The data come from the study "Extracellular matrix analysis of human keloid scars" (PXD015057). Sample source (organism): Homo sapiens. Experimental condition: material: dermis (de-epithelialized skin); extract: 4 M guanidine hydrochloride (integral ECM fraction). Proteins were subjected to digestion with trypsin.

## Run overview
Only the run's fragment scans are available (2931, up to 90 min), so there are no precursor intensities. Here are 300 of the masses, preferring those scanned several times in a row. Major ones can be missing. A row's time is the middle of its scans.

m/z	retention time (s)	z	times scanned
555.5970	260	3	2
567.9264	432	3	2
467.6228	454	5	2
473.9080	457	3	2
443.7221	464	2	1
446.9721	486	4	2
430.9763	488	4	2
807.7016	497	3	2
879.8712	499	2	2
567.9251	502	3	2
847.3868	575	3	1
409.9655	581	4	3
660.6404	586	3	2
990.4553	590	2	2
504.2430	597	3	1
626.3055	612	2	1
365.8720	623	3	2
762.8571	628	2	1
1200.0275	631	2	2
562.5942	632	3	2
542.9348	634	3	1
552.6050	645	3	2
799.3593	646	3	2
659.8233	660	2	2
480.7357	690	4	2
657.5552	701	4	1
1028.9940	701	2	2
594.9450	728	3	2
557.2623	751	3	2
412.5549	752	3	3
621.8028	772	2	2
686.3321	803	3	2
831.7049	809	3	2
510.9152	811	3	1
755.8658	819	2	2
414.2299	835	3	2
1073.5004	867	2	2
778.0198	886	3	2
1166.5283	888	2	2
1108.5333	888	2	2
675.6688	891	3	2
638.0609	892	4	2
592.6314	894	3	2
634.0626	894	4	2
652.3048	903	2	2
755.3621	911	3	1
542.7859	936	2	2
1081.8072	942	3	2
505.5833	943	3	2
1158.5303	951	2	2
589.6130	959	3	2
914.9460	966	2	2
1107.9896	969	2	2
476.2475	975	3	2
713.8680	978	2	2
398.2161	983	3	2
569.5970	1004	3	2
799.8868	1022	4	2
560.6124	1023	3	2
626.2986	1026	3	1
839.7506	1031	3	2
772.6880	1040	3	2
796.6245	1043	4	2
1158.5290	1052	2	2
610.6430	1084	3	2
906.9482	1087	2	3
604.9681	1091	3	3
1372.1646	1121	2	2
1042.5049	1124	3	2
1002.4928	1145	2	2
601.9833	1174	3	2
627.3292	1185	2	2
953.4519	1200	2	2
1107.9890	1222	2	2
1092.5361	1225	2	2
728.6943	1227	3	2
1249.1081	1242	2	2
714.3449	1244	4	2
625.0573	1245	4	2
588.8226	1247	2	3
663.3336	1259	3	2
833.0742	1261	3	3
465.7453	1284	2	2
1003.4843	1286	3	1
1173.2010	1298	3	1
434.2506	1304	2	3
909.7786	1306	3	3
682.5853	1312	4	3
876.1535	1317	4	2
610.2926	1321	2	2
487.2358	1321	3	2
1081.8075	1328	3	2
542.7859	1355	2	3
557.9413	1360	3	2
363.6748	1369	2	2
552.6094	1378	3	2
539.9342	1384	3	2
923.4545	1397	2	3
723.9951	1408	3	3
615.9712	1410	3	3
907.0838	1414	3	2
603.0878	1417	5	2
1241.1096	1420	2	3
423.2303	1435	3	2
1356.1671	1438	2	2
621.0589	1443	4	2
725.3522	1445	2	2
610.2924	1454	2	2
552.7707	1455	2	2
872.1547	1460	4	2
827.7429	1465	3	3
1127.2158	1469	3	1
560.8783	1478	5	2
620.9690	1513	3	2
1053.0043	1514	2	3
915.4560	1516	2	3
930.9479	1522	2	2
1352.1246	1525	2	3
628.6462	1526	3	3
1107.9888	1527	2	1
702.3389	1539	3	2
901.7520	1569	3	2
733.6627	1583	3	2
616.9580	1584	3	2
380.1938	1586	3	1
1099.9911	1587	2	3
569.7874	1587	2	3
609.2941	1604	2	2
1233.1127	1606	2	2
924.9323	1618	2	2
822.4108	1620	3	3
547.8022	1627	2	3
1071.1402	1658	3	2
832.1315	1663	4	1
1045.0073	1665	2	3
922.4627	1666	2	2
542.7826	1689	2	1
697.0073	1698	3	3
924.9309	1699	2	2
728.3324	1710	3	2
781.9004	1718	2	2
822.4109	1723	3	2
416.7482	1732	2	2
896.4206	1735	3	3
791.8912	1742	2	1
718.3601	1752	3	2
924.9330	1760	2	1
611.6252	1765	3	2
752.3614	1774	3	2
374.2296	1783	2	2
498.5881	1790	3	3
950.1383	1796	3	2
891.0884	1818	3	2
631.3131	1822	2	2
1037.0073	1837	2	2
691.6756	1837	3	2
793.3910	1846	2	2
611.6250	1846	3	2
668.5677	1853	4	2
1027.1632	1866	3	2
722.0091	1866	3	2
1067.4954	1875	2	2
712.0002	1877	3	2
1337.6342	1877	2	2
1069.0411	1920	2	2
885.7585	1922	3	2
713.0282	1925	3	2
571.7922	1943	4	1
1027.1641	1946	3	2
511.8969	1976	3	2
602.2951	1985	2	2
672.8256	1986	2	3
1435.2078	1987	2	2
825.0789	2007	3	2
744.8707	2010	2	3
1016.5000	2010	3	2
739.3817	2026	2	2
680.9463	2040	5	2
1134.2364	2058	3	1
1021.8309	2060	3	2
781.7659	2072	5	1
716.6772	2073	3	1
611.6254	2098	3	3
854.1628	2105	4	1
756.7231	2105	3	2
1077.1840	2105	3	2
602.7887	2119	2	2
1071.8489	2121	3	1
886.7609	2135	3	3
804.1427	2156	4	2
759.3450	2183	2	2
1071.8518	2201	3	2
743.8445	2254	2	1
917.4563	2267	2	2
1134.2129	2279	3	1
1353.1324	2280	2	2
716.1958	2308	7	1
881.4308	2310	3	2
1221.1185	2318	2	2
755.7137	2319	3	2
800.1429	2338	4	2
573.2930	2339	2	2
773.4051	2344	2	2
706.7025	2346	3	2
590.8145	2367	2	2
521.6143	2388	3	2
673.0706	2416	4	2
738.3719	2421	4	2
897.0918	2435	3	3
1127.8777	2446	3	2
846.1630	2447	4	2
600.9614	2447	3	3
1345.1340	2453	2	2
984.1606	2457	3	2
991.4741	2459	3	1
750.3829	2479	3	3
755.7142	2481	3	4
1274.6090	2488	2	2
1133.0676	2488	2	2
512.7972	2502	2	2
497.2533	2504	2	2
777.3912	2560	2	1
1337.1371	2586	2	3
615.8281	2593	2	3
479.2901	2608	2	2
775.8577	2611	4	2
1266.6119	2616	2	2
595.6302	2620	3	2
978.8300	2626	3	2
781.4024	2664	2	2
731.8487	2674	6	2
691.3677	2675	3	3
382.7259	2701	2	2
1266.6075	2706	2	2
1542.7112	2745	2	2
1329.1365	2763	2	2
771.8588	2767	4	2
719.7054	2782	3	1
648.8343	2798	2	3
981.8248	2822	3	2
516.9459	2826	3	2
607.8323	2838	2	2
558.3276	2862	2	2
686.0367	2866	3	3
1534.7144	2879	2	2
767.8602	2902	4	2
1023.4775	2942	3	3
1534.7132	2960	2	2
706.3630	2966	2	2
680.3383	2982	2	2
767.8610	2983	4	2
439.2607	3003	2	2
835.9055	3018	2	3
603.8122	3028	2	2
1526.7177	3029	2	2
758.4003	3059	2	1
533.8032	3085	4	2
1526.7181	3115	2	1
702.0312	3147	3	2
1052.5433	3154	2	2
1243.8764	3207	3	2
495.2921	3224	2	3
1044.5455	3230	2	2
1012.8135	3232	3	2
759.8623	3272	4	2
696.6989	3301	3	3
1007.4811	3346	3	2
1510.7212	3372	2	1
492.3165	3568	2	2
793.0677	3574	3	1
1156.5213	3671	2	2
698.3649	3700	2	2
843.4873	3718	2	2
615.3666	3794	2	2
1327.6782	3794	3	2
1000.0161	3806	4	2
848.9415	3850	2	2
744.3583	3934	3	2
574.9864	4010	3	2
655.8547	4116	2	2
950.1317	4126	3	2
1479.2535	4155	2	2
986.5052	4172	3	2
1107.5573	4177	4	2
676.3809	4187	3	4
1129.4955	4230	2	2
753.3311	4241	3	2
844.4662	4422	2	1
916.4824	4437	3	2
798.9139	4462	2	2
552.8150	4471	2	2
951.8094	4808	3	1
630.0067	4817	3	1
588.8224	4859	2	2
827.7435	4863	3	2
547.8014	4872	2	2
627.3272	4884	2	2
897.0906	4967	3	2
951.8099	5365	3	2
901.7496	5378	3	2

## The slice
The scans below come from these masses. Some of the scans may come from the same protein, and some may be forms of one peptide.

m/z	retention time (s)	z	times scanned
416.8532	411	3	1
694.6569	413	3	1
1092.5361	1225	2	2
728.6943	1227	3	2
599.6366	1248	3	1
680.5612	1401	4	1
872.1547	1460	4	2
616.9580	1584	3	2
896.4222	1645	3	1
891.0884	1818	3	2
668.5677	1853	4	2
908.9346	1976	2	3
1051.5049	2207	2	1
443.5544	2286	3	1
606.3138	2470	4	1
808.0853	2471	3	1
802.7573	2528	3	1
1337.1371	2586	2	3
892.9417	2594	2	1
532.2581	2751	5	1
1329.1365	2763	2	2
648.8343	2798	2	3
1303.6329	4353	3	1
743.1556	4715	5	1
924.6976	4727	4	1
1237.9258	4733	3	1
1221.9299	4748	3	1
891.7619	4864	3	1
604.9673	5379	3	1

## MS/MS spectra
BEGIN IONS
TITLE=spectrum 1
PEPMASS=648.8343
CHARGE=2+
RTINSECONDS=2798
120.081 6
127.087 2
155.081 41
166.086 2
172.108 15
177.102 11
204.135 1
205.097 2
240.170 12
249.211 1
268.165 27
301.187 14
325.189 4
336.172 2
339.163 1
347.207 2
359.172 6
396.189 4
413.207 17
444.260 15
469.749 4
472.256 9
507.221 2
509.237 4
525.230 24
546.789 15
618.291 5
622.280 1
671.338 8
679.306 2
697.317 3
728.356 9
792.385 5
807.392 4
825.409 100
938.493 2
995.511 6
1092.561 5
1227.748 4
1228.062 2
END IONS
Fragment assignments:
204.135: y2 +GK
301.187: y3 +P
671.338: y7
336.172: y7++
728.356: y8 +G
825.409: y9 +P
413.207: y9++
938.493: y10 +L
469.749: y10++
995.511: y11 +G
1092.561: y12 +P
546.789: y12++
205.097: b2 +GF
359.172: b4 +PG
472.256: b5 +L
807.392: y9-H2O
177.102: a2
444.260: a5
127.087: internal PG-CO
155.081: internal PG
268.165: internal PGL
325.189: internal GLPG
339.163: internal PGPS
396.189: internal PGPSG
525.230: internal PGPSGE
120.081: immonium F
Putative peptide: GFPGLPGPSGEPGK
P(correct): 99%
Protein: Collagen alpha-1(I) chain (COL1A1, P02452) (or a close relative)

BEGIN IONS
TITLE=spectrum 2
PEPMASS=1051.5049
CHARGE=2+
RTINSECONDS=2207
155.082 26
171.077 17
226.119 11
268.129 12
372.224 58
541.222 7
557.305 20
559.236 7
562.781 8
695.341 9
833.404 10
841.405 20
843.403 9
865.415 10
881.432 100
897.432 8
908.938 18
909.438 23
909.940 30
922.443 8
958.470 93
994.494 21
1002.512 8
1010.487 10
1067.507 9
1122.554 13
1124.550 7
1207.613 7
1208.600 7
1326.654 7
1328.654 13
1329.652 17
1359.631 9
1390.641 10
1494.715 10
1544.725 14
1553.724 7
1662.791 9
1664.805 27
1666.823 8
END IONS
Fragment assignments:
372.224: y4
557.305: y6 +GQ
994.494: y11
1122.554: y13 +AG
1326.654: y15 +GF
1664.805: y19
881.432: y20++ +P
909.940: y21++ +G
958.470: y22++ +P
1359.631: b16
155.082: internal PG
171.077: internal P[Oxidation]G
226.119: internal QP
268.129: internal GPP[Oxidation]
Putative peptide: GEPGPP[Oxidation]GPAGFAGPPGADGQPGAK
P(correct): 40%
Protein: Collagen alpha-1(I) chain (COL1A1, P02452), if the peptide is right

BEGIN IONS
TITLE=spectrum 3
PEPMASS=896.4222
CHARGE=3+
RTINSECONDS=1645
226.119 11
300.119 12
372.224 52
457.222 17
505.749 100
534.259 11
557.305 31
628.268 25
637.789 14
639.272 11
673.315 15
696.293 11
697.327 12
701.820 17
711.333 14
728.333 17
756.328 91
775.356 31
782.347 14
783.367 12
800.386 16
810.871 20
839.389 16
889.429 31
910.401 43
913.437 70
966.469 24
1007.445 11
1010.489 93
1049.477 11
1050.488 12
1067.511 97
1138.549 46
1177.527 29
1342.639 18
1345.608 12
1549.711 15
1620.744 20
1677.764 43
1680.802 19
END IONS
Fragment assignments:
372.224: y4
557.305: y6 +GQ
800.386: y9 +GAD
913.437: y10 +P[Oxidation]
457.222: y10++
1010.489: y11 +P
505.749: y11++
1067.511: y12 +G
534.259: y12++
1138.549: y13 +A
1342.639: y15 +GF
1680.802: y19
889.429: y20++ +P
966.469: y22++ +PG
756.328: b8
910.401: b10 +PG
1007.445: b11 +P
1177.527: b13 +P[Oxidation]G
637.789: b14++ +P
1345.608: b15 +A
673.315: b15++
701.820: b16++ +G
1549.711: b17 +F
775.356: b17++
1620.744: b18 +A
810.871: b18++
1677.764: b19 +G
839.389: b19++
783.367: y9-NH3
1050.488: y12-NH3
728.333: a8
226.119: internal QP
628.268: internal P[Oxidation]GDRGE
Putative peptide: GAP[Oxidation]GDRGEPGPP[Oxidation]GPAGFAGPP[Oxidation]GADGQPGAK
P(correct): 30%
Protein: Collagen alpha-1(I) chain (COL1A1, P02452), if the peptide is right

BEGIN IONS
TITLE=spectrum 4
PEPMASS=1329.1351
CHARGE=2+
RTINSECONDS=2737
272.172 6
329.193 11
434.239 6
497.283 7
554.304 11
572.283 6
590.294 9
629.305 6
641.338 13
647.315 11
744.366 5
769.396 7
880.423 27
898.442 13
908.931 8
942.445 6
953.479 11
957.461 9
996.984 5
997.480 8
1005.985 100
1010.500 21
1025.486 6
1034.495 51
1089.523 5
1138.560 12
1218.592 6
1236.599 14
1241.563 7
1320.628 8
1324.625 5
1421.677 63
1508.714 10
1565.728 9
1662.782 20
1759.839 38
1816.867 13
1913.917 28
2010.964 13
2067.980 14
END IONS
Fragment assignments:
272.172: y2 +PR
329.193: y3 +G
497.283: y5 +PA
554.304: y6 +G
641.338: y7 +S
769.396: y9 +GA
953.479: y11 +PS
1010.500: y12 +G
1138.560: y13 +Q
1324.625: y15 +GE
1421.677: y16 +P
1508.714: y17 +S
1565.728: y18 +G
1662.782: y19 +P
1759.839: y20 +P
880.423: y20++
1816.867: y21 +G
908.931: y21++
1913.917: y22 +P
957.461: y22++
2010.964: y23 +P
1005.985: y23++
2067.980: y24 +G
1034.495: y24++
590.294: b6
647.315: b7 +G
744.366: b8 +P
898.442: b10 +PG
1236.599: b14
996.984: y23-H2O++
997.480: y23-NH3++
1025.486: y24-H2O++
1089.523: y25-H2O++
572.283: b6-H2O
629.305: b7-H2O
1218.592: b14-H2O
1320.628: precursor-NH3++
Putative peptide: GFSGLQGPPGPPGSPGEQGPSGASGPAGPR
P(correct): 99%
Protein: Collagen alpha-1(I) chain (COL1A1, P02452)

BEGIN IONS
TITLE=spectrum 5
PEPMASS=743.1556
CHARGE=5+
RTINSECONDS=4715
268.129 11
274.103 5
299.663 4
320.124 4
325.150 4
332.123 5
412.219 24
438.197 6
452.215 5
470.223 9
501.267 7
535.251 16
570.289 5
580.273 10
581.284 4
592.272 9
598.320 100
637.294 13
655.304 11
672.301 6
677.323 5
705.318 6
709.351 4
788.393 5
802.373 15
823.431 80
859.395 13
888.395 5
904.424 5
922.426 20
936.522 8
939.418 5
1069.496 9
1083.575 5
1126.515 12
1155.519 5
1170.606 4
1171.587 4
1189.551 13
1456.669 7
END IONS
Fragment assignments:
501.267: y4
598.320: y5 +P
299.663: y5++
823.431: y7 +PQ
412.219: y7++
936.522: y8 +L
1083.575: y9 +F
1170.606: y10 +S
274.103: b3 +TGD
655.304: b8
922.426: b11 +PP[Oxidation]G
1189.551: b14 +PP[Oxidation]G
1456.669: b17 +PP[Oxidation]G
709.351: y6-NH3
580.273: b7-H2O
637.294: b8-H2O
904.424: b11-H2O
268.129: internal GPP[Oxidation]
320.124: internal GFD
325.150: internal GPP[Oxidation]G
438.197: internal P[Oxidation]GPP[Oxidation]G
452.215: internal PPQE
535.251: internal PP[Oxidation]GPP[Oxidation]G
677.323: internal PQPPQE
Putative peptide: TGDAGPVGPP[Oxidation]GPP[Oxidation]GPP[Oxidation]GPP[Oxidation]GPPSAGFDFSFLPQPPQEK
P(correct): 30%
Protein: Collagen alpha-1(I) chain (COL1A1, P02452), if the peptide is right

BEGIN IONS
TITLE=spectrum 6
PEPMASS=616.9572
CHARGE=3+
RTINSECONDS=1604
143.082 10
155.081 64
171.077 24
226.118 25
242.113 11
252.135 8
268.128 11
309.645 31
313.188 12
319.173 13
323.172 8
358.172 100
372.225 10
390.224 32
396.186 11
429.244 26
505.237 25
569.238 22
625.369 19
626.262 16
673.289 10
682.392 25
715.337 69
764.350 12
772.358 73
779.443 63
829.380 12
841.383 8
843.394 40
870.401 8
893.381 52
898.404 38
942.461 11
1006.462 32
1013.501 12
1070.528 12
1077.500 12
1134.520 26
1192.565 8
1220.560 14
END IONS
Fragment assignments:
319.173: y3 +SGR
505.237: y5 +GE
309.645: y6++ +P[Oxidation]
715.337: y7 +P
358.172: y7++
772.358: y8 +G
843.394: y9 +A
1013.501: y11 +GL
155.081: b2 +GP
268.128: b3 +P[Oxidation]
569.238: b6 +GP[Oxidation]M
626.262: b7 +G
893.381: b10 +PP[Oxidation]G
1006.462: b11 +L
1077.500: b12 +A
1134.520: b13 +G
143.082: internal P[Oxidation]G-CO
171.077: internal P[Oxidation]G
226.118: internal AGP
Putative peptide: GPP[Oxidation]GP[Oxidation]MGPP[Oxidation]GLAGPP[Oxidation]GESGR
P(correct): 25%
Alternative assignments: GPP[Oxidation]GPM[Oxidation]GPP[Oxidation]GLAGPP[Oxidation]GESGR (confidence 20%); GP[Oxidation]P[Oxidation]GPMGPP[Oxidation]GLAGPP[Oxidation]GESGR (confidence 15%)
The site of the modification is ambiguous.
Protein: Collagen alpha-1(I) chain (COL1A1, P02452), if the peptide is right

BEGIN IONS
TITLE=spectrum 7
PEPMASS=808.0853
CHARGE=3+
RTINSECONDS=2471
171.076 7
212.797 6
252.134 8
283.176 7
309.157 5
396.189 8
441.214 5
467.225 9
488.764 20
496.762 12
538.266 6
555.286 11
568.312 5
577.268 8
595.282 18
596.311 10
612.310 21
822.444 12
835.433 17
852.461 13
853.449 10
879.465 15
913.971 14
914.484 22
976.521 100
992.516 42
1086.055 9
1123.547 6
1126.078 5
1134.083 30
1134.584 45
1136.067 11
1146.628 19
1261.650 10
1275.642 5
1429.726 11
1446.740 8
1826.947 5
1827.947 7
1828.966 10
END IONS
Fragment assignments:
555.286: y5
612.310: y6 +G
822.444: y8 +PI
879.465: y9 +G
976.521: y10 +P
488.764: y10++
1146.628: y12 +GL
1827.947: y19
914.484: y19++
1086.055: y24++
1134.584: y25++ +P
252.134: b3 +GPP
309.157: b4 +G
396.189: b5 +S
467.225: b6 +A
595.282: b8 +GA
1446.740: b17
441.214: y4-NH3
538.266: y5-NH3
1126.078: y25-NH3++
577.268: b8-H2O
1429.726: b17-NH3
171.076: internal P[Oxidation]G
283.176: internal PGK
568.312: internal PGKDGL
1828.966: y19 isotope
Putative peptide: GPPGSAGAPGKDGLNGLPGPIGPP[Oxidation]GP[Oxidation]R
P(correct): 20%
Alternative assignments: GPPGSAGAPGKDGLNGLPGPIGP[Oxidation]P[Oxidation]GPR (confidence 15%)
The site of the modification is ambiguous.
Protein: Collagen alpha-1(I) chain (COL1A1, P02452), if the peptide is right

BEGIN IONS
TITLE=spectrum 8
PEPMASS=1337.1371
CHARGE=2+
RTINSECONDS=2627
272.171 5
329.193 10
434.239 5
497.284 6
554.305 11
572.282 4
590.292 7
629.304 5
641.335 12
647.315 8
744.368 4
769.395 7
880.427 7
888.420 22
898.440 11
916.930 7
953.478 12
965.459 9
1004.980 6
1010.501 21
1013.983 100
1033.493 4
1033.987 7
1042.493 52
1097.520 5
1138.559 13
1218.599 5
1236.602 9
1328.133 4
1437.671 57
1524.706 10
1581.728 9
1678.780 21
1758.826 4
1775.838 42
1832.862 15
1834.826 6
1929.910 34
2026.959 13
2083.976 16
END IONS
Compared with scan 4, the neutral mass is about 16.00 Da heavier. Shared peaks include that scan's y3, y5, y6, y7, y9, y11, y12 and y13. Shifted by that mass: that scan's y16 to 1437.671, y17 to 1524.706, y18 to 1581.728, y19 to 1678.780, y20 to 1775.838.
Fragment assignments:
272.171: y2 +PR
329.193: y3 +G
497.284: y5 +PA
554.305: y6 +G
641.335: y7 +S
769.395: y9 +GA
953.478: y11 +PS
1010.501: y12 +G
1138.559: y13 +Q
1437.671: y16 +P[Oxidation]GE
1524.706: y17 +S
1581.728: y18 +G
1678.780: y19 +P
1775.838: y20 +P
888.420: y20++
1832.862: y21 +G
916.930: y21++
1929.910: y22 +P
965.459: y22++
2026.959: y23 +P
1013.983: y23++
2083.976: y24 +G
1042.493: y24++
590.292: b6
647.315: b7 +G
744.368: b8 +P
898.440: b10 +PG
1236.602: b14
1004.980: y23-H2O++
1033.493: y24-H2O++
1033.987: y24-NH3++
1097.520: y25-H2O++
572.282: b6-H2O
629.304: b7-H2O
880.427: b10-H2O
1218.599: b14-H2O
1328.133: precursor-H2O++
Putative peptide: GFSGLQGPPGPPGSP[Oxidation]GEQGPSGASGPAGPR
P(correct): 70%
Protein: Collagen alpha-1(I) chain (COL1A1, P02452), if the peptide is right

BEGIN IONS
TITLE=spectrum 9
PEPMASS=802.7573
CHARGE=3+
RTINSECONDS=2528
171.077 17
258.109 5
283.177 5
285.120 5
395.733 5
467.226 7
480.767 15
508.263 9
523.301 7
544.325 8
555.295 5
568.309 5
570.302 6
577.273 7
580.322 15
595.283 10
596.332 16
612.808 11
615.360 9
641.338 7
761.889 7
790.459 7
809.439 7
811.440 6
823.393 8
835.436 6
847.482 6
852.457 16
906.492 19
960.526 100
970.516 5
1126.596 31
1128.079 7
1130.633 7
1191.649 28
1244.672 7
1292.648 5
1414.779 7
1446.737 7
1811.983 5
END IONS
Fragment assignments:
523.301: y5
580.322: y6 +G
790.459: y8 +PI
395.733: y8++
847.482: y9 +G
960.526: y10 +P[Oxidation]
480.767: y10++
1130.633: y12 +GL
1244.672: y13 +N
1414.779: y15 +GL
1811.983: y19
906.492: y19++
970.516: y21++ +GA
1126.596: y25++
467.226: b6
595.283: b8 +GA
1446.737: b17
577.273: b8-H2O
171.077: internal P[Oxidation]G
283.177: internal PGK
568.309: internal PGKDGL
Putative peptide: GPPGSAGAPGKDGLNGLP[Oxidation]GPIGPPGPR
P(correct): 40%
Protein: Collagen alpha-1(I) chain (COL1A1, P02452), if the peptide is right

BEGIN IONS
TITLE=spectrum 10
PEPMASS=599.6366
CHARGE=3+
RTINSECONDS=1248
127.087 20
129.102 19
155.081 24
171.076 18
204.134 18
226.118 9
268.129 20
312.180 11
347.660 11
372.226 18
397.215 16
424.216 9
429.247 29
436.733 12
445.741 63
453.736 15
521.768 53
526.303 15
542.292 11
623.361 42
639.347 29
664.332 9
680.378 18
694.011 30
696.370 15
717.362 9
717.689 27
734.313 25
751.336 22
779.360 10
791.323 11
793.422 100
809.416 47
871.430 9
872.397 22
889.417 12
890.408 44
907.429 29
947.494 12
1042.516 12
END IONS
Fragment assignments:
204.134: y2 +GK
372.226: y4 +PA
429.247: y5 +G
526.303: y6 +P
312.180: y7++ +P
680.378: y8 +G
793.422: y9 +P[Oxidation]
397.215: y9++
445.741: y10++ +P
947.494: y11 +G
424.216: b5
779.360: b9
907.429: b11 +AG
889.417: b11-H2O
890.408: b11-NH3
129.102: a2
127.087: internal GP-CO
155.081: internal GP
171.076: internal P[Oxidation]G
226.118: internal AGP
268.129: internal GPP[Oxidation]
Putative peptide: VGPP[Oxidation]GPSGNAGPP[Oxidation]GPPGPAGK
P(correct): 40%
Alternative assignments: VGPP[Oxidation]GPSGNAGPPGPP[Oxidation]GPAGK (confidence 25%)
The site of the modification is ambiguous.
Protein: Collagen alpha-1(I) chain (COL1A1, P02452), if the peptide is right

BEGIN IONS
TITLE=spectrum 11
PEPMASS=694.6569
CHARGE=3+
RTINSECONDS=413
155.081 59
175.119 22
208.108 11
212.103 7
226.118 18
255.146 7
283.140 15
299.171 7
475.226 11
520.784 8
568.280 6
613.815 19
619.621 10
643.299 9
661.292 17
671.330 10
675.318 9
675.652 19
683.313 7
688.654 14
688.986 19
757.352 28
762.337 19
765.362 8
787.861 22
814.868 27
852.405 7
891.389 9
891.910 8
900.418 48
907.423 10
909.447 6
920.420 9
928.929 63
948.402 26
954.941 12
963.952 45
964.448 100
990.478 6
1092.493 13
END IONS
Fragment assignments: no assignments
Putative peptide: none found

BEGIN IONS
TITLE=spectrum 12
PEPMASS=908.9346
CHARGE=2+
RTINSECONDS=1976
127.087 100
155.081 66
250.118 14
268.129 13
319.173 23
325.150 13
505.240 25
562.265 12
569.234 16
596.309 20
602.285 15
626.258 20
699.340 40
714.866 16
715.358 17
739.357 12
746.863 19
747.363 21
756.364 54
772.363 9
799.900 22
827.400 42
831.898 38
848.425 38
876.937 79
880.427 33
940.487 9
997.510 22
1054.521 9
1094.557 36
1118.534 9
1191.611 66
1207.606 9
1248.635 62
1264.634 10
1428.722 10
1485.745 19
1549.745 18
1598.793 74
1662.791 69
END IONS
Fragment assignments:
319.173: y3 +SGR
505.240: y5 +GE
602.285: y6 +P
699.340: y7 +P
756.364: y8 +G
827.400: y9 +A
940.487: y10 +L
997.510: y11 +G
1094.557: y12 +P
1191.611: y13 +P
596.309: y13++
1248.635: y14 +G
746.863: y16++ +PM[Oxidation]
1549.745: y17 +G
1662.791: y18 +P[Oxidation]
831.898: y18++
880.427: y19++ +P
155.081: b2 +GP
268.129: b3 +P[Oxidation]
325.150: b4 +G
569.234: b6 +PM[Oxidation]
626.258: b7 +G
1118.534: b13
1428.722: y16-CH4SO
714.866: y16-CH4SO++
1485.745: y17-CH4SO
1598.793: y18-CH4SO
799.900: y18-CH4SO++
848.425: y19-CH4SO++
250.118: b3-H2O
562.265: b7-CH4SO
127.087: a2
876.937: precursor-CH4SO++
747.363: y16++ isotope
Putative peptide: GPP[Oxidation]GPM[Oxidation]GPPGLAGPPGESGR
P(correct): 45%
Alternative assignments: GPP[Oxidation]GP[Oxidation]MGPPGLAGPPGESGR (confidence 45%)
The site of the modification is ambiguous.
Protein: Collagen alpha-1(I) chain (COL1A1, P02452)

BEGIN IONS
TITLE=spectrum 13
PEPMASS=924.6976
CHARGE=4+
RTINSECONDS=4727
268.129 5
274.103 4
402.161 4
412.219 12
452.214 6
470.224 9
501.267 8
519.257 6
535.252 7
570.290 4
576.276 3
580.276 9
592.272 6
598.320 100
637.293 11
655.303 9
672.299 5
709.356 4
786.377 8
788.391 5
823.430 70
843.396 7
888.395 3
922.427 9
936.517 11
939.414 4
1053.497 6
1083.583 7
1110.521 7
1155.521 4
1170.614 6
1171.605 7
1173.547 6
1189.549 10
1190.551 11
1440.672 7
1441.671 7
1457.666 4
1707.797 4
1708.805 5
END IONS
Fragment assignments:
501.267: y4
598.320: y5 +P
823.430: y7 +PQ
412.219: y7++
936.517: y8 +L
1083.583: y9 +F
1170.614: y10 +S
274.103: b3 +TGD
402.161: b5 +AG
655.303: b8 +PVG
922.427: b11 +PP[Oxidation]G
1189.549: b14 +PP[Oxidation]G
1440.672: b17 +PPG
1707.797: b20 +PP[Oxidation]G
709.356: y6-NH3
580.276: b7-H2O
637.293: b8-H2O
268.129: internal GPP[Oxidation]
452.214: internal PPQE
519.257: internal PP[Oxidation]GPPG
535.252: internal PP[Oxidation]GPP[Oxidation]G
1190.551: b14 isotope
1441.671: b17 isotope
1708.805: b20 isotope
Putative peptide: TGDAGPVGPP[Oxidation]GPP[Oxidation]GPPGPP[Oxidation]GPPSAGFDFSFLPQPPQEK
P(correct): 30%
Protein: Collagen alpha-1(I) chain (COL1A1, P02452), if the peptide is right

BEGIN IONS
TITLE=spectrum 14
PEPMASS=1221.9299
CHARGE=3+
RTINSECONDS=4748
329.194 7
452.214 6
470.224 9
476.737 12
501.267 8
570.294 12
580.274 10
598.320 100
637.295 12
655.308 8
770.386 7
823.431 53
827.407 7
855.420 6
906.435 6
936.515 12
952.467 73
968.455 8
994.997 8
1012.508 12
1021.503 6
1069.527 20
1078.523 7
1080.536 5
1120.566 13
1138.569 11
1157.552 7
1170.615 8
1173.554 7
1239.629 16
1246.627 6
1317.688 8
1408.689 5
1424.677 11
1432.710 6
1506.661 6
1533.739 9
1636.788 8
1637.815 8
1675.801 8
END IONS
Fragment assignments:
501.267: y4
598.320: y5 +P
823.431: y7 +PQ
936.515: y8 +L
1170.615: y10 +SF
1317.688: y11 +F
1432.710: y12 +D
1636.788: y14 +GF
994.997: y18++
1120.566: y21++ +PPG
1533.739: y31++
655.308: b8
906.435: b11 +PPG
1173.554: b14 +PP[Oxidation]G
1424.677: b17 +PPG
1675.801: b20 +PPG
580.274: b7-H2O
637.295: b8-H2O
452.214: internal PPQE
Putative peptide: TGDAGPVGPPGPP[Oxidation]GPPGPPGPPSAGFDFSFLPQPPQEK
P(correct): 20%
Alternative assignments: TGDAGPVGPPGPPGPP[Oxidation]GPPGPPSAGFDFSFLPQPPQEK (confidence 10%)
The site of the modification is ambiguous.
Protein: Collagen alpha-1(I) chain (COL1A1, P02452), if the peptide is right

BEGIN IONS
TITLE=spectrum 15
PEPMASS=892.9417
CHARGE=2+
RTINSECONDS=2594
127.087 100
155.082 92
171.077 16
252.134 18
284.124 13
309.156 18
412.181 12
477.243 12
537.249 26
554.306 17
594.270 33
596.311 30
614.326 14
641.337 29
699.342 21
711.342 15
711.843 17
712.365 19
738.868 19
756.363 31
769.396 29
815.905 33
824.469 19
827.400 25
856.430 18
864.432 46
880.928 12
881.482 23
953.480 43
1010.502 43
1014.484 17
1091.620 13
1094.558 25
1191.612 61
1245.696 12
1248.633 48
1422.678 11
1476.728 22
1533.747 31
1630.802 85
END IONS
Fragment assignments:
699.342: y7
756.363: y8 +G
827.400: y9 +A
1094.558: y12 +PGL
1191.612: y13 +P
596.311: y13++
1248.633: y14 +G
1476.728: y16 +PM
738.868: y16++
1533.747: y17 +G
1630.802: y18 +P
815.905: y18++
864.432: y19++ +P
155.082: b2 +GP
252.134: b3 +P
309.156: b4 +G
537.249: b6 +PM
594.270: b7 +G
127.087: a2
284.124: internal PGE
Putative peptide: GPPGPMGPPGLAGPPGESGR
P(correct): 99%
Protein: Collagen alpha-1(I) chain (COL1A1, P02452)

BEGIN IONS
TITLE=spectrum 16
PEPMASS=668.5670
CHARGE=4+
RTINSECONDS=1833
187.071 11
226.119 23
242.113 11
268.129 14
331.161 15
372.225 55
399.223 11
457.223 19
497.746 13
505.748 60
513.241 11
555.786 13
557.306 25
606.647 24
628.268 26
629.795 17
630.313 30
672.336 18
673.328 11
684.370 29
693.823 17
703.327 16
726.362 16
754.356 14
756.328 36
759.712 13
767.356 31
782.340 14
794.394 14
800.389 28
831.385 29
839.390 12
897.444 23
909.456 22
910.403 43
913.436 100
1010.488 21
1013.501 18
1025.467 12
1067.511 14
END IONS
Fragment assignments:
372.225: y4
557.306: y6 +GQ
672.336: y7 +D
800.389: y9 +GA
913.436: y10 +P[Oxidation]
457.223: y10++
1010.488: y11 +P
505.748: y11++
1067.511: y12 +G
242.113: b3 +GAP[Oxidation]
756.328: b8
910.403: b10 +PG
629.795: b14++
693.823: b16++ +AG
767.356: b17++ +F
831.385: b19++ +AG
187.071: internal GE
226.119: internal QP
268.129: internal GPP[Oxidation]
628.268: internal P[Oxidation]GDRGE
Putative peptide: GAP[Oxidation]GDRGEPGPPGPAGFAGPP[Oxidation]GADGQPGAK
P(correct): 35%
Protein: Collagen alpha-1(I) chain (COL1A1, P02452), if the peptide is right

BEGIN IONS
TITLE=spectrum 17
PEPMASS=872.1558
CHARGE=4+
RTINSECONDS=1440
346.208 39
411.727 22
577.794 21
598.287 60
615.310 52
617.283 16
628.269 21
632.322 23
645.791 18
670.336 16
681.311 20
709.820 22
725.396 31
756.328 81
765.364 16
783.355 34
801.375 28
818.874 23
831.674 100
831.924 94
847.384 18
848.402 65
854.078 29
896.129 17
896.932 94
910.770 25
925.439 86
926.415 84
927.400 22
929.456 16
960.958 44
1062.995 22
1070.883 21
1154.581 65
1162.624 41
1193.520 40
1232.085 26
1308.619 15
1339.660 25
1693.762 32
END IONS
Fragment assignments:
346.208: y4
615.310: y7 +PGD
801.375: y9 +GE
1154.581: y13
577.794: y13++
1339.660: y15 +GQ
670.336: y15++
848.402: y19++
896.932: y20++ +P
598.287: y20+++
925.439: y21++ +G
960.958: y22++ +A
1062.995: y24++ +GF
1232.085: y28++
854.078: y29+++ +P
910.770: y31+++ +P[Oxidation]G
756.328: b8
1193.520: b13
645.791: b14++ +P
681.311: b15++ +A
709.820: b16++ +G
783.355: b17++ +F
818.874: b18++ +A
1693.762: b19 +G
847.384: b19++
628.269: internal P[Oxidation]GDRGE
Putative peptide: GAP[Oxidation]GDRGEP[Oxidation]GPP[Oxidation]GPAGFAGPP[Oxidation]GADGQPGAKGEPGDAGAK
P(correct): 30%
Protein: Collagen alpha-1(I) chain (COL1A1, P02452), if the peptide is right

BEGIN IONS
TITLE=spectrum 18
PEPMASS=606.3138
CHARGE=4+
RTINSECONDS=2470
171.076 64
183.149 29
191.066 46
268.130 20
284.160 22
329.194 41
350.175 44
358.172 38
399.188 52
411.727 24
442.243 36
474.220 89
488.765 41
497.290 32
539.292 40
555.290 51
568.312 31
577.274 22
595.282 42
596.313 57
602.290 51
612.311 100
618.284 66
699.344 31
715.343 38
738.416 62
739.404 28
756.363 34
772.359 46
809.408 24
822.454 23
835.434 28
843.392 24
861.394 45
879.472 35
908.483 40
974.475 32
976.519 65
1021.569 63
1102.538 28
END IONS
Fragment assignments:
329.194: y3 +GPR
442.243: y4 +P[Oxidation]
555.290: y5 +P[Oxidation]
612.311: y6 +G
822.454: y8 +PI
411.727: y8++
879.472: y9 +G
976.519: y10 +P
488.765: y10++
595.282: b8
577.274: b8-H2O
974.475: b12-H2O
268.130: internal P[Oxidation]GP
284.160: internal IGP[Oxidation]
358.172: internal GKDG
568.312: internal PGKDGL
Putative peptide: GPPGSAGAPGKDGLNGLPGPIGP[Oxidation]P[Oxidation]GPR
P(correct): 25%
Alternative assignments: GPPGSAGAPGKDGLNGLPGP[Oxidation]IGPP[Oxidation]GPR (confidence 15%)
The site of the modification is ambiguous.
Protein: Collagen alpha-1(I) chain (COL1A1, P02452), if the peptide is right

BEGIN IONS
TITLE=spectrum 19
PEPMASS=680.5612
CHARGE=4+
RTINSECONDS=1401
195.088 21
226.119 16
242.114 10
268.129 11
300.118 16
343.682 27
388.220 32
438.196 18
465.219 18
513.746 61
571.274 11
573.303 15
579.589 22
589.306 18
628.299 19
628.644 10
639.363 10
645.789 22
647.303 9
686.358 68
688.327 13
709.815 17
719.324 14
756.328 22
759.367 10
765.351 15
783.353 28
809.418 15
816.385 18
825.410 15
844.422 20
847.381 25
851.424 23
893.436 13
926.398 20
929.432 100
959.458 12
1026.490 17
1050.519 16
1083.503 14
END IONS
Fragment assignments:
388.220: y4
573.303: y6 +GQ
688.327: y7 +D
759.367: y8 +A
816.385: y9 +G
929.432: y10 +P[Oxidation]
465.219: y10++
1026.490: y11 +P
513.746: y11++
1083.503: y12 +G
242.114: b3 +GAP[Oxidation]
756.328: b8
926.398: b10 +P[Oxidation]G
645.789: b14++
709.815: b16++ +AG
783.353: b17++ +F
847.381: b19++ +AG
226.119: internal GPA
268.129: internal P[Oxidation]GP
300.118: internal GEP[Oxidation]
438.196: internal P[Oxidation]GPP[Oxidation]G
Putative peptide: GAP[Oxidation]GDRGEP[Oxidation]GPP[Oxidation]GPAGFAGPP[Oxidation]GADGQP[Oxidation]GAK
P(correct): 35%
Protein: Collagen alpha-1(I) chain (COL1A1, P02452), if the peptide is right

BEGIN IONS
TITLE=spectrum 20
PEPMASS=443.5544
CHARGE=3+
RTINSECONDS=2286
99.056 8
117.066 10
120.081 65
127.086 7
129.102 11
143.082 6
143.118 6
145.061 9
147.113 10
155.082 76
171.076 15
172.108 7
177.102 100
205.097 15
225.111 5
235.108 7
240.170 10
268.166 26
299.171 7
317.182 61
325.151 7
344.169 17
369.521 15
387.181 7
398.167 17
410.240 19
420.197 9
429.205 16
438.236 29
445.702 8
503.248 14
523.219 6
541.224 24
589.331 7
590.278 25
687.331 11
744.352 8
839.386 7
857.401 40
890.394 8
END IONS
Relative to scan 1, the neutral mass is about 31.99 Da heavier. The peaks in common include that scan's b2. Moved by the same mass, divided by the ion's charge: scan 1's y9 to 857.401, y9++ to 429.205.
Fragment assignments:
147.113: y1 +K
317.182: y3 +P[Oxidation]G
503.248: y5 +GE
590.278: y6 +S
687.331: y7 +P
344.169: y7++
744.352: y8 +G
857.401: y9 +P[Oxidation]
429.205: y9++
205.097: b2 +GF
129.102: y1-H2O
299.171: y3-H2O
839.386: y9-H2O
420.197: y9-H2O++
177.102: a2
117.066: internal SG-CO
127.086: internal PG-CO
143.082: internal P[Oxidation]G-CO
145.061: internal SG
155.082: internal PG
171.076: internal P[Oxidation]G
268.166: internal PGL
438.236: internal PGLP[Oxidation]G
541.224: internal P[Oxidation]GPSGE
120.081: immonium F
Putative peptide: GFPGLP[Oxidation]GPSGEP[Oxidation]GK
P(correct): 75%
Protein: Collagen alpha-1(I) chain (COL1A1, P02452) (or a close relative), if the peptide is right

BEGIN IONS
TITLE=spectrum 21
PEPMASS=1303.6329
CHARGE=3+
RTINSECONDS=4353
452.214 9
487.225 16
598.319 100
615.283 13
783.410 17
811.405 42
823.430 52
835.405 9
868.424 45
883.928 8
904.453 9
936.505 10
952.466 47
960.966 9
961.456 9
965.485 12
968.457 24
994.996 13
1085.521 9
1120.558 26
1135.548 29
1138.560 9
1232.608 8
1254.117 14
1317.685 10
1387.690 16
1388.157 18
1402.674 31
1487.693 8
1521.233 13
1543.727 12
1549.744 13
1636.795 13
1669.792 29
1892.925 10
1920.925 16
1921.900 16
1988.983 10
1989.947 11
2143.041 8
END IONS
Fragment assignments:
598.319: y5
823.430: y7 +PQ
936.505: y8 +L
1317.685: y11 +FSF
1636.795: y14 +GFD
1988.983: y18
994.996: y18++
2143.041: y20 +PG
1120.558: y21++ +P
1254.117: y24++ +PP[Oxidation]G
1387.690: y27++ +PP[Oxidation]G
1521.233: y30++ +PP[Oxidation]G
1549.744: y31++ +G
487.225: b5
615.283: b7 +AG
811.405: b9 +PV
868.424: b10 +G
965.485: b11 +P
1135.548: b13 +P[Oxidation]G
1232.608: b14 +P
1402.674: b16 +P[Oxidation]G
1669.792: b19 +PP[Oxidation]G
835.405: b19++
883.928: b20++ +P
1920.925: b22 +PG
960.966: b22++
1543.727: b33++
952.466: b22-NH3++
783.410: a9
1892.925: a22
452.214: internal PPQE
Putative peptide: GRTGDAGPVGPP[Oxidation]GPP[Oxidation]GPP[Oxidation]GPPGPPSAGFDFSFLPQPPQEK
P(correct): 35%
Protein: Collagen alpha-1(I) chain (COL1A1, P02452), if the peptide is right

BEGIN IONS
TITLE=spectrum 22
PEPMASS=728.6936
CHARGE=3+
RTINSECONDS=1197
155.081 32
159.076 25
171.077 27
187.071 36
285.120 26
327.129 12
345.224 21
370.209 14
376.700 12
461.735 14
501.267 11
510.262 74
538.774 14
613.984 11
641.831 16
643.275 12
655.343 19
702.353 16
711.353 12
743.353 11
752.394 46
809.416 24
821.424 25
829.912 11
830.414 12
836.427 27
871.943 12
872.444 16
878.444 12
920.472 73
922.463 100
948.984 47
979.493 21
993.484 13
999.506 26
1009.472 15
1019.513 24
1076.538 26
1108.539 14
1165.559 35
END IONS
Fragment assignments:
501.267: y5
655.343: y7 +PG
752.394: y8 +P
376.700: y8++
809.416: y9 +G
922.463: y10 +P[Oxidation]
461.735: y10++
1019.513: y11 +P
510.262: y11++
1076.538: y12 +G
538.774: y12++
836.427: y18++
871.943: y19++ +A
920.472: y20++ +P
948.984: y21++ +G
999.506: y22++ +T
187.071: b2 +GE
1009.472: b11
1108.539: b12 +V
1165.559: b13 +G
327.129: b4-H2O
159.076: a2
155.081: internal GP
171.077: internal P[Oxidation]G
872.444: y19++ isotope
Putative peptide: GETGPAGRPGEVGPP[Oxidation]GPPGPAGEK
P(correct): 90%
Protein: Collagen alpha-1(I) chain (COL1A1, P02452)

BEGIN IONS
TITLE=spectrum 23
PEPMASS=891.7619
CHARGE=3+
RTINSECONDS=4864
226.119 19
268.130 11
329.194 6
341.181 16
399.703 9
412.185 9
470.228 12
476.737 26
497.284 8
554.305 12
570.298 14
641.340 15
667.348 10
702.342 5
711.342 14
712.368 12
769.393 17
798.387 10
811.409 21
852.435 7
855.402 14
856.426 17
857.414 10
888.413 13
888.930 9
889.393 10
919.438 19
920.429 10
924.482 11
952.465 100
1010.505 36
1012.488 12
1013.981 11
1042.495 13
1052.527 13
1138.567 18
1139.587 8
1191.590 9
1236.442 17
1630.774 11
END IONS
Fragment assignments:
329.194: y3 +GPR
497.284: y5 +PA
554.305: y6 +G
641.340: y7 +S
712.368: y8 +A
769.393: y9 +G
856.426: y10 +S
1010.505: y12 +GP
1138.567: y13 +Q
711.342: y16++ +PGE
888.413: y20++
1013.981: y23++ +PPG
1042.495: y24++ +G
1191.590: y27++ +GLQ
702.342: y16-H2O++
226.119: internal GPA
268.130: internal GPP[Oxidation]
412.185: internal PGEQ
Putative peptide: GFSGLQGPPGPP[Oxidation]GSPGEQGPSGASGPAGPR
P(correct): 25%
Alternative assignments: GFSGLQGPP[Oxidation]GPPGSPGEQGPSGASGPAGPR (confidence 10%)
The site of the modification is ambiguous.
Protein: Collagen alpha-1(I) chain (COL1A1, P02452), if the peptide is right

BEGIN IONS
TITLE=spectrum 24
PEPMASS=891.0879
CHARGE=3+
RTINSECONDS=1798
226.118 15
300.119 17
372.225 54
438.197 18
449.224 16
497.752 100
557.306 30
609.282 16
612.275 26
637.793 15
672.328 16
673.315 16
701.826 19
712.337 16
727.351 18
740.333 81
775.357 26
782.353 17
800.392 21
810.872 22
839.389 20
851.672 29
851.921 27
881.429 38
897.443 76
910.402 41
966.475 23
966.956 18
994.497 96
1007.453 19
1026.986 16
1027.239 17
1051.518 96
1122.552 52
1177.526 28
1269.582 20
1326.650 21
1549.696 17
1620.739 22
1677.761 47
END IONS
Fragment assignments:
372.225: y4
557.306: y6 +GQ
672.328: y7 +D
800.392: y9 +GA
897.443: y10 +P
449.224: y10++
994.497: y11 +P
497.752: y11++
1051.518: y12 +G
1122.552: y13 +A
1326.650: y15 +GF
881.429: y20++
966.475: y22++ +P[Oxidation]G
226.118: b3 +GAP
740.333: b8
910.402: b10 +P[Oxidation]G
1007.453: b11 +P
1177.526: b13 +P[Oxidation]G
637.793: b14++ +P
673.315: b15++ +A
701.826: b16++ +G
1549.696: b17 +F
775.357: b17++
1620.739: b18 +A
810.872: b18++
1677.761: b19 +G
839.389: b19++
712.337: a8
300.119: internal GEP[Oxidation]
438.197: internal P[Oxidation]GPP[Oxidation]G
612.275: internal PGDRGE
Putative peptide: GAPGDRGEP[Oxidation]GPP[Oxidation]GPAGFAGPPGADGQPGAK
P(correct): 70%
Protein: Collagen alpha-1(I) chain (COL1A1, P02452), if the peptide is right

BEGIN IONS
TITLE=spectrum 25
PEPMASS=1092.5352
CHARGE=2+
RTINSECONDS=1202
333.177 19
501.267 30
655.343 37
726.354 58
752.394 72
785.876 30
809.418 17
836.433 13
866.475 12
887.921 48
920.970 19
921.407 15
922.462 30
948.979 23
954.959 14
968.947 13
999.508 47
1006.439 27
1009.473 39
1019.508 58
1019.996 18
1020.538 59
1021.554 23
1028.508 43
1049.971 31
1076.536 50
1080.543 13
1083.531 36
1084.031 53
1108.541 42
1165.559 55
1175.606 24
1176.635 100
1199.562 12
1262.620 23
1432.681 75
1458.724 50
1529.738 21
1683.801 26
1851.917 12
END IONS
The same neutral mass as scan 22, in a different charge state and at about the same time. Recurring here: scan 22's y8, y9, y10, y11, y12, y18++, y21++ and y22++.
Fragment assignments:
333.177: y3 +GEK
501.267: y5 +PA
655.343: y7 +PG
752.394: y8 +P
809.418: y9 +G
922.462: y10 +P[Oxidation]
1019.508: y11 +P
1076.536: y12 +G
1175.606: y13 +V
1458.724: y16 +PGE
836.433: y18++ +GR
948.979: y21++ +GPA
999.508: y22++ +T
726.354: b8
1009.473: b11 +PGE
1108.541: b12 +V
1165.559: b13 +G
1262.620: b14 +P
1432.681: b16 +P[Oxidation]G
1529.738: b17 +P
1683.801: b19 +PG
1851.917: b21 +PA
954.959: b22++ +G
1080.543: a12
1083.531: precursor-H2O++
1084.031: precursor-NH3++
Putative peptide: GETGPAGRPGEVGPP[Oxidation]GPPGPAGEK
P(correct): 90%
Protein: Collagen alpha-1(I) chain (COL1A1, P02452)

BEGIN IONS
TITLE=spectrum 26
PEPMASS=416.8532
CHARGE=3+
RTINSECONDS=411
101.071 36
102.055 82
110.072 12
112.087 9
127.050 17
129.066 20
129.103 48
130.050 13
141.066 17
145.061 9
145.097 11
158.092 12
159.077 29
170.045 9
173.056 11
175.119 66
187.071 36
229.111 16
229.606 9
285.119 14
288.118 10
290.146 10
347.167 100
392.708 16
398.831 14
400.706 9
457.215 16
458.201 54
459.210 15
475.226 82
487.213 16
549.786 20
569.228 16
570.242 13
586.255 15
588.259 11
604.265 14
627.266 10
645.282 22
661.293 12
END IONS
Fragment assignments:
175.119: y1 +R
290.146: y2 +D
347.167: y3 +G
475.226: y4 +Q
604.265: y5 +E
661.293: y6 +G
173.056: b2 +GD
487.213: b5 +KGE
588.259: b6 +T
645.282: b7 +G
158.092: y1-NH3
457.215: y4-H2O
458.201: y4-NH3
229.111: y4-H2O++
229.606: y4-NH3++
586.255: y5-H2O
627.266: b7-H2O
145.061: a2
141.066: internal TG-H2O
159.077: internal TG
187.071: internal GE
288.118: internal GET
101.071: immonium Q
102.055: immonium E
112.087: immonium R-NH3
Putative peptide: GDKGETGEQGDR
P(correct): 99%
Protein: Collagen alpha-1(I) chain (COL1A1, P02452)

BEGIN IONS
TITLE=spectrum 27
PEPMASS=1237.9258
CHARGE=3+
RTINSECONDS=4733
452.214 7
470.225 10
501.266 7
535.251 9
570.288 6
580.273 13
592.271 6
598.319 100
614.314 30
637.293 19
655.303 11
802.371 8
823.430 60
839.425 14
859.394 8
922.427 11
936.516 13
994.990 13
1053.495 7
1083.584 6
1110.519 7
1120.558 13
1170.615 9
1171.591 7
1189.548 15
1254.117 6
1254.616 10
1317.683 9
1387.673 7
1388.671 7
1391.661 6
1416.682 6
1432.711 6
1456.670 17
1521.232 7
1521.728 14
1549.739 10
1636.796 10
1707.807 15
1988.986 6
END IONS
Fragment assignments:
501.266: y4
598.319: y5 +P
823.430: y7 +PQ
936.516: y8 +L
1083.584: y9 +F
1170.615: y10 +S
1317.683: y11 +F
1432.711: y12 +D
1636.796: y14 +GF
1988.986: y18
994.990: y18++
655.303: b8
922.427: b11 +PP[Oxidation]G
1189.548: b14 +P[Oxidation]PG
1456.670: b17 +P[Oxidation]PG
580.273: b7-H2O
637.293: b8-H2O
452.214: internal PPQE
535.251: internal PP[Oxidation]GP[Oxidation]PG
Putative peptide: TGDAGPVGPP[Oxidation]GP[Oxidation]PGP[Oxidation]PGP[Oxidation]PGPPSAGFDFSFLPQPPQEK
P(correct): 35%
Protein: Collagen alpha-1(I) chain (COL1A1, P02452), if the peptide is right

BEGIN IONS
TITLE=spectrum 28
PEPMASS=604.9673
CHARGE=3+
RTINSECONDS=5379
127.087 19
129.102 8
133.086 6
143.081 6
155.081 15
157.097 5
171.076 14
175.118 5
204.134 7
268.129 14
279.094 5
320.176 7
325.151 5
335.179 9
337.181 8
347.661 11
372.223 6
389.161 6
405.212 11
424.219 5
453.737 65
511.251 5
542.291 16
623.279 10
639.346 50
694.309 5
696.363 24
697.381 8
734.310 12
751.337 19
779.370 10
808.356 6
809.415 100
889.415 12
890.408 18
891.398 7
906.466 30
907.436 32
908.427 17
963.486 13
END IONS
Fragment assignments:
204.134: y2 +GK
372.223: y4 +PA
542.291: y6 +P[Oxidation]G
639.346: y7 +P
320.176: y7++
696.363: y8 +G
809.415: y9 +P[Oxidation]
405.212: y9++
906.466: y10 +P
453.737: y10++
963.486: y11 +G
157.097: b2 +VG
424.219: b5 +PP[Oxidation]G
779.370: b9
907.436: b11 +AG
889.415: b11-H2O
890.408: b11-NH3
129.102: a2
127.087: internal GP-CO
143.081: internal P[Oxidation]G-CO
155.081: internal GP
171.076: internal P[Oxidation]G
268.129: internal GPP[Oxidation]
325.151: internal GPP[Oxidation]G
Putative peptide: VGPP[Oxidation]GPSGNAGPP[Oxidation]GPP[Oxidation]GPAGK
P(correct): 65%
Protein: Collagen alpha-1(I) chain (COL1A1, P02452), if the peptide is right

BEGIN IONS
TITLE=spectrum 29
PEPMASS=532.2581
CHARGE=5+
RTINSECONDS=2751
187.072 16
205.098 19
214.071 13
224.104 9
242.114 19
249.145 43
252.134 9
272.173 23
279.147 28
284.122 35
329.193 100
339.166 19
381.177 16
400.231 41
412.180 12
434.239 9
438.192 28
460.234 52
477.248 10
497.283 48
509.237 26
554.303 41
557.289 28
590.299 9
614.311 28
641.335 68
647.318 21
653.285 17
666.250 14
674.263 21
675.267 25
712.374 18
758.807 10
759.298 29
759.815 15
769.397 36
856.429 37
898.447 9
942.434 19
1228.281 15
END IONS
Same neutral mass as scan 4, at another charge and at about the same time. Shared peaks include scan 4's b7, b10, y2, y3, y5, y6, y7 and y9.
Fragment assignments:
272.173: y2 +PR
329.193: y3 +G
400.231: y4 +A
497.283: y5 +P
249.145: y5++
554.303: y6 +G
641.335: y7 +S
712.374: y8 +A
769.397: y9 +G
856.429: y10 +S
477.248: y11++ +P
205.098: b2 +GF
590.299: b6
647.318: b7 +G
898.447: b10 +PPG
187.072: internal GE
224.104: internal PGS-H2O
242.114: internal PGS
252.134: internal GPP
284.122: internal PGE
339.166: internal PPGS
412.180: internal PGEQ
Putative peptide: GFSGLQGPPGPPGSPGEQGPSGASGPAGPR
P(correct): 90%
Protein: Collagen alpha-1(I) chain (COL1A1, P02452)

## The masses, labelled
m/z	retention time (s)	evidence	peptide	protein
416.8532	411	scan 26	GDKGETGEQGDR	COL1A1
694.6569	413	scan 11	unknown	-
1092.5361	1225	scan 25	GETGPAGRPGEVGPP[Oxidation]GPPGPAGEK	COL1A1
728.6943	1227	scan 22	GETGPAGRPGEVGPP[Oxidation]GPPGPAGEK	COL1A1
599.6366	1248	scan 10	VGPP[Oxidation]GPSGNAGPP[Oxidation]GPPGPAGK (only a guess)	COL1A1, if the peptide is right
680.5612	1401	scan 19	GAP[Oxidation]GDRGEP[Oxidation]GPP[Oxidation]GPAGFAGPP[Oxidation]GADGQP[Oxidation]GAK (only a guess)	COL1A1, if the peptide is right
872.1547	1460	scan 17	GAP[Oxidation]GDRGEP[Oxidation]GPP[Oxidation]GPAGFAGPP[Oxidation]GADGQPGAKGEPGDAGAK (only a guess)	COL1A1, if the peptide is right
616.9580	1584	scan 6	GPP[Oxidation]GP[Oxidation]MGPP[Oxidation]GLAGPP[Oxidation]GESGR (only a guess)	COL1A1, if the peptide is right
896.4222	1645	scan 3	GAP[Oxidation]GDRGEPGPP[Oxidation]GPAGFAGPP[Oxidation]GADGQPGAK (only a guess)	COL1A1, if the peptide is right
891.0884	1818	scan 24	GAPGDRGEP[Oxidation]GPP[Oxidation]GPAGFAGPPGADGQPGAK (uncertain)	COL1A1, if the peptide is right
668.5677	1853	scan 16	GAP[Oxidation]GDRGEPGPPGPAGFAGPP[Oxidation]GADGQPGAK (only a guess)	COL1A1, if the peptide is right
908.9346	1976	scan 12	GPP[Oxidation]GPM[Oxidation]GPPGLAGPPGESGR (site uncertain)	COL1A1
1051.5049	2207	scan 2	GEPGPP[Oxidation]GPAGFAGPPGADGQPGAK (only a guess)	COL1A1, if the peptide is right
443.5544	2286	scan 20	GFPGLP[Oxidation]GPSGEP[Oxidation]GK (uncertain)	COL1A1 (or a close relative), if the peptide is right
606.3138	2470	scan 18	GPPGSAGAPGKDGLNGLPGPIGP[Oxidation]P[Oxidation]GPR (only a guess)	COL1A1, if the peptide is right
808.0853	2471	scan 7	GPPGSAGAPGKDGLNGLPGPIGPP[Oxidation]GP[Oxidation]R (only a guess)	COL1A1, if the peptide is right
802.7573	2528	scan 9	GPPGSAGAPGKDGLNGLP[Oxidation]GPIGPPGPR (only a guess)	COL1A1, if the peptide is right
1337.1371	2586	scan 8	GFSGLQGPPGPPGSP[Oxidation]GEQGPSGASGPAGPR (uncertain)	COL1A1, if the peptide is right
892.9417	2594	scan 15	GPPGPMGPPGLAGPPGESGR	COL1A1
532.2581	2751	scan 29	GFSGLQGPPGPPGSPGEQGPSGASGPAGPR	COL1A1
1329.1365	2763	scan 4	GFSGLQGPPGPPGSPGEQGPSGASGPAGPR	COL1A1
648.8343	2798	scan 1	GFPGLPGPSGEPGK	COL1A1 (or a close relative)
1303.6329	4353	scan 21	GRTGDAGPVGPP[Oxidation]GPP[Oxidation]GPP[Oxidation]GPPGPPSAGFDFSFLPQPPQEK (only a guess)	COL1A1, if the peptide is right
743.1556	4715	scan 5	TGDAGPVGPP[Oxidation]GPP[Oxidation]GPP[Oxidation]GPP[Oxidation]GPPSAGFDFSFLPQPPQEK (only a guess)	COL1A1, if the peptide is right
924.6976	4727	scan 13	TGDAGPVGPP[Oxidation]GPP[Oxidation]GPPGPP[Oxidation]GPPSAGFDFSFLPQPPQEK (only a guess)	COL1A1, if the peptide is right
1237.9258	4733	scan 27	TGDAGPVGPP[Oxidation]GP[Oxidation]PGP[Oxidation]PGP[Oxidation]PGPPSAGFDFSFLPQPPQEK (only a guess)	COL1A1, if the peptide is right
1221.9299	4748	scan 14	TGDAGPVGPPGPP[Oxidation]GPPGPPGPPSAGFDFSFLPQPPQEK (only a guess)	COL1A1, if the peptide is right
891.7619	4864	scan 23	GFSGLQGPPGPP[Oxidation]GSPGEQGPSGASGPAGPR (only a guess)	COL1A1, if the peptide is right
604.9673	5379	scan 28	VGPP[Oxidation]GPSGNAGPP[Oxidation]GPP[Oxidation]GPAGK (uncertain)	COL1A1, if the peptide is right

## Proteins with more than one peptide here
- Scans 1, 4, 12, 15, 22, 25, 26 and 29: 5 peptides of Collagen alpha-1(I) chain (COL1A1, P02452). These scans cover residues 911-934, 971-984, 995-1014, 1094-1105 and 1112-1141 of its 1464 residues. 1 of the peptides could also come from a close relative. Scans 2, 3, 5, 6, 7, 8, 9, 10, 13, 14, 16, 17, 18, 19, 20, 21, 23, 24, 27 and 28 may belong here too.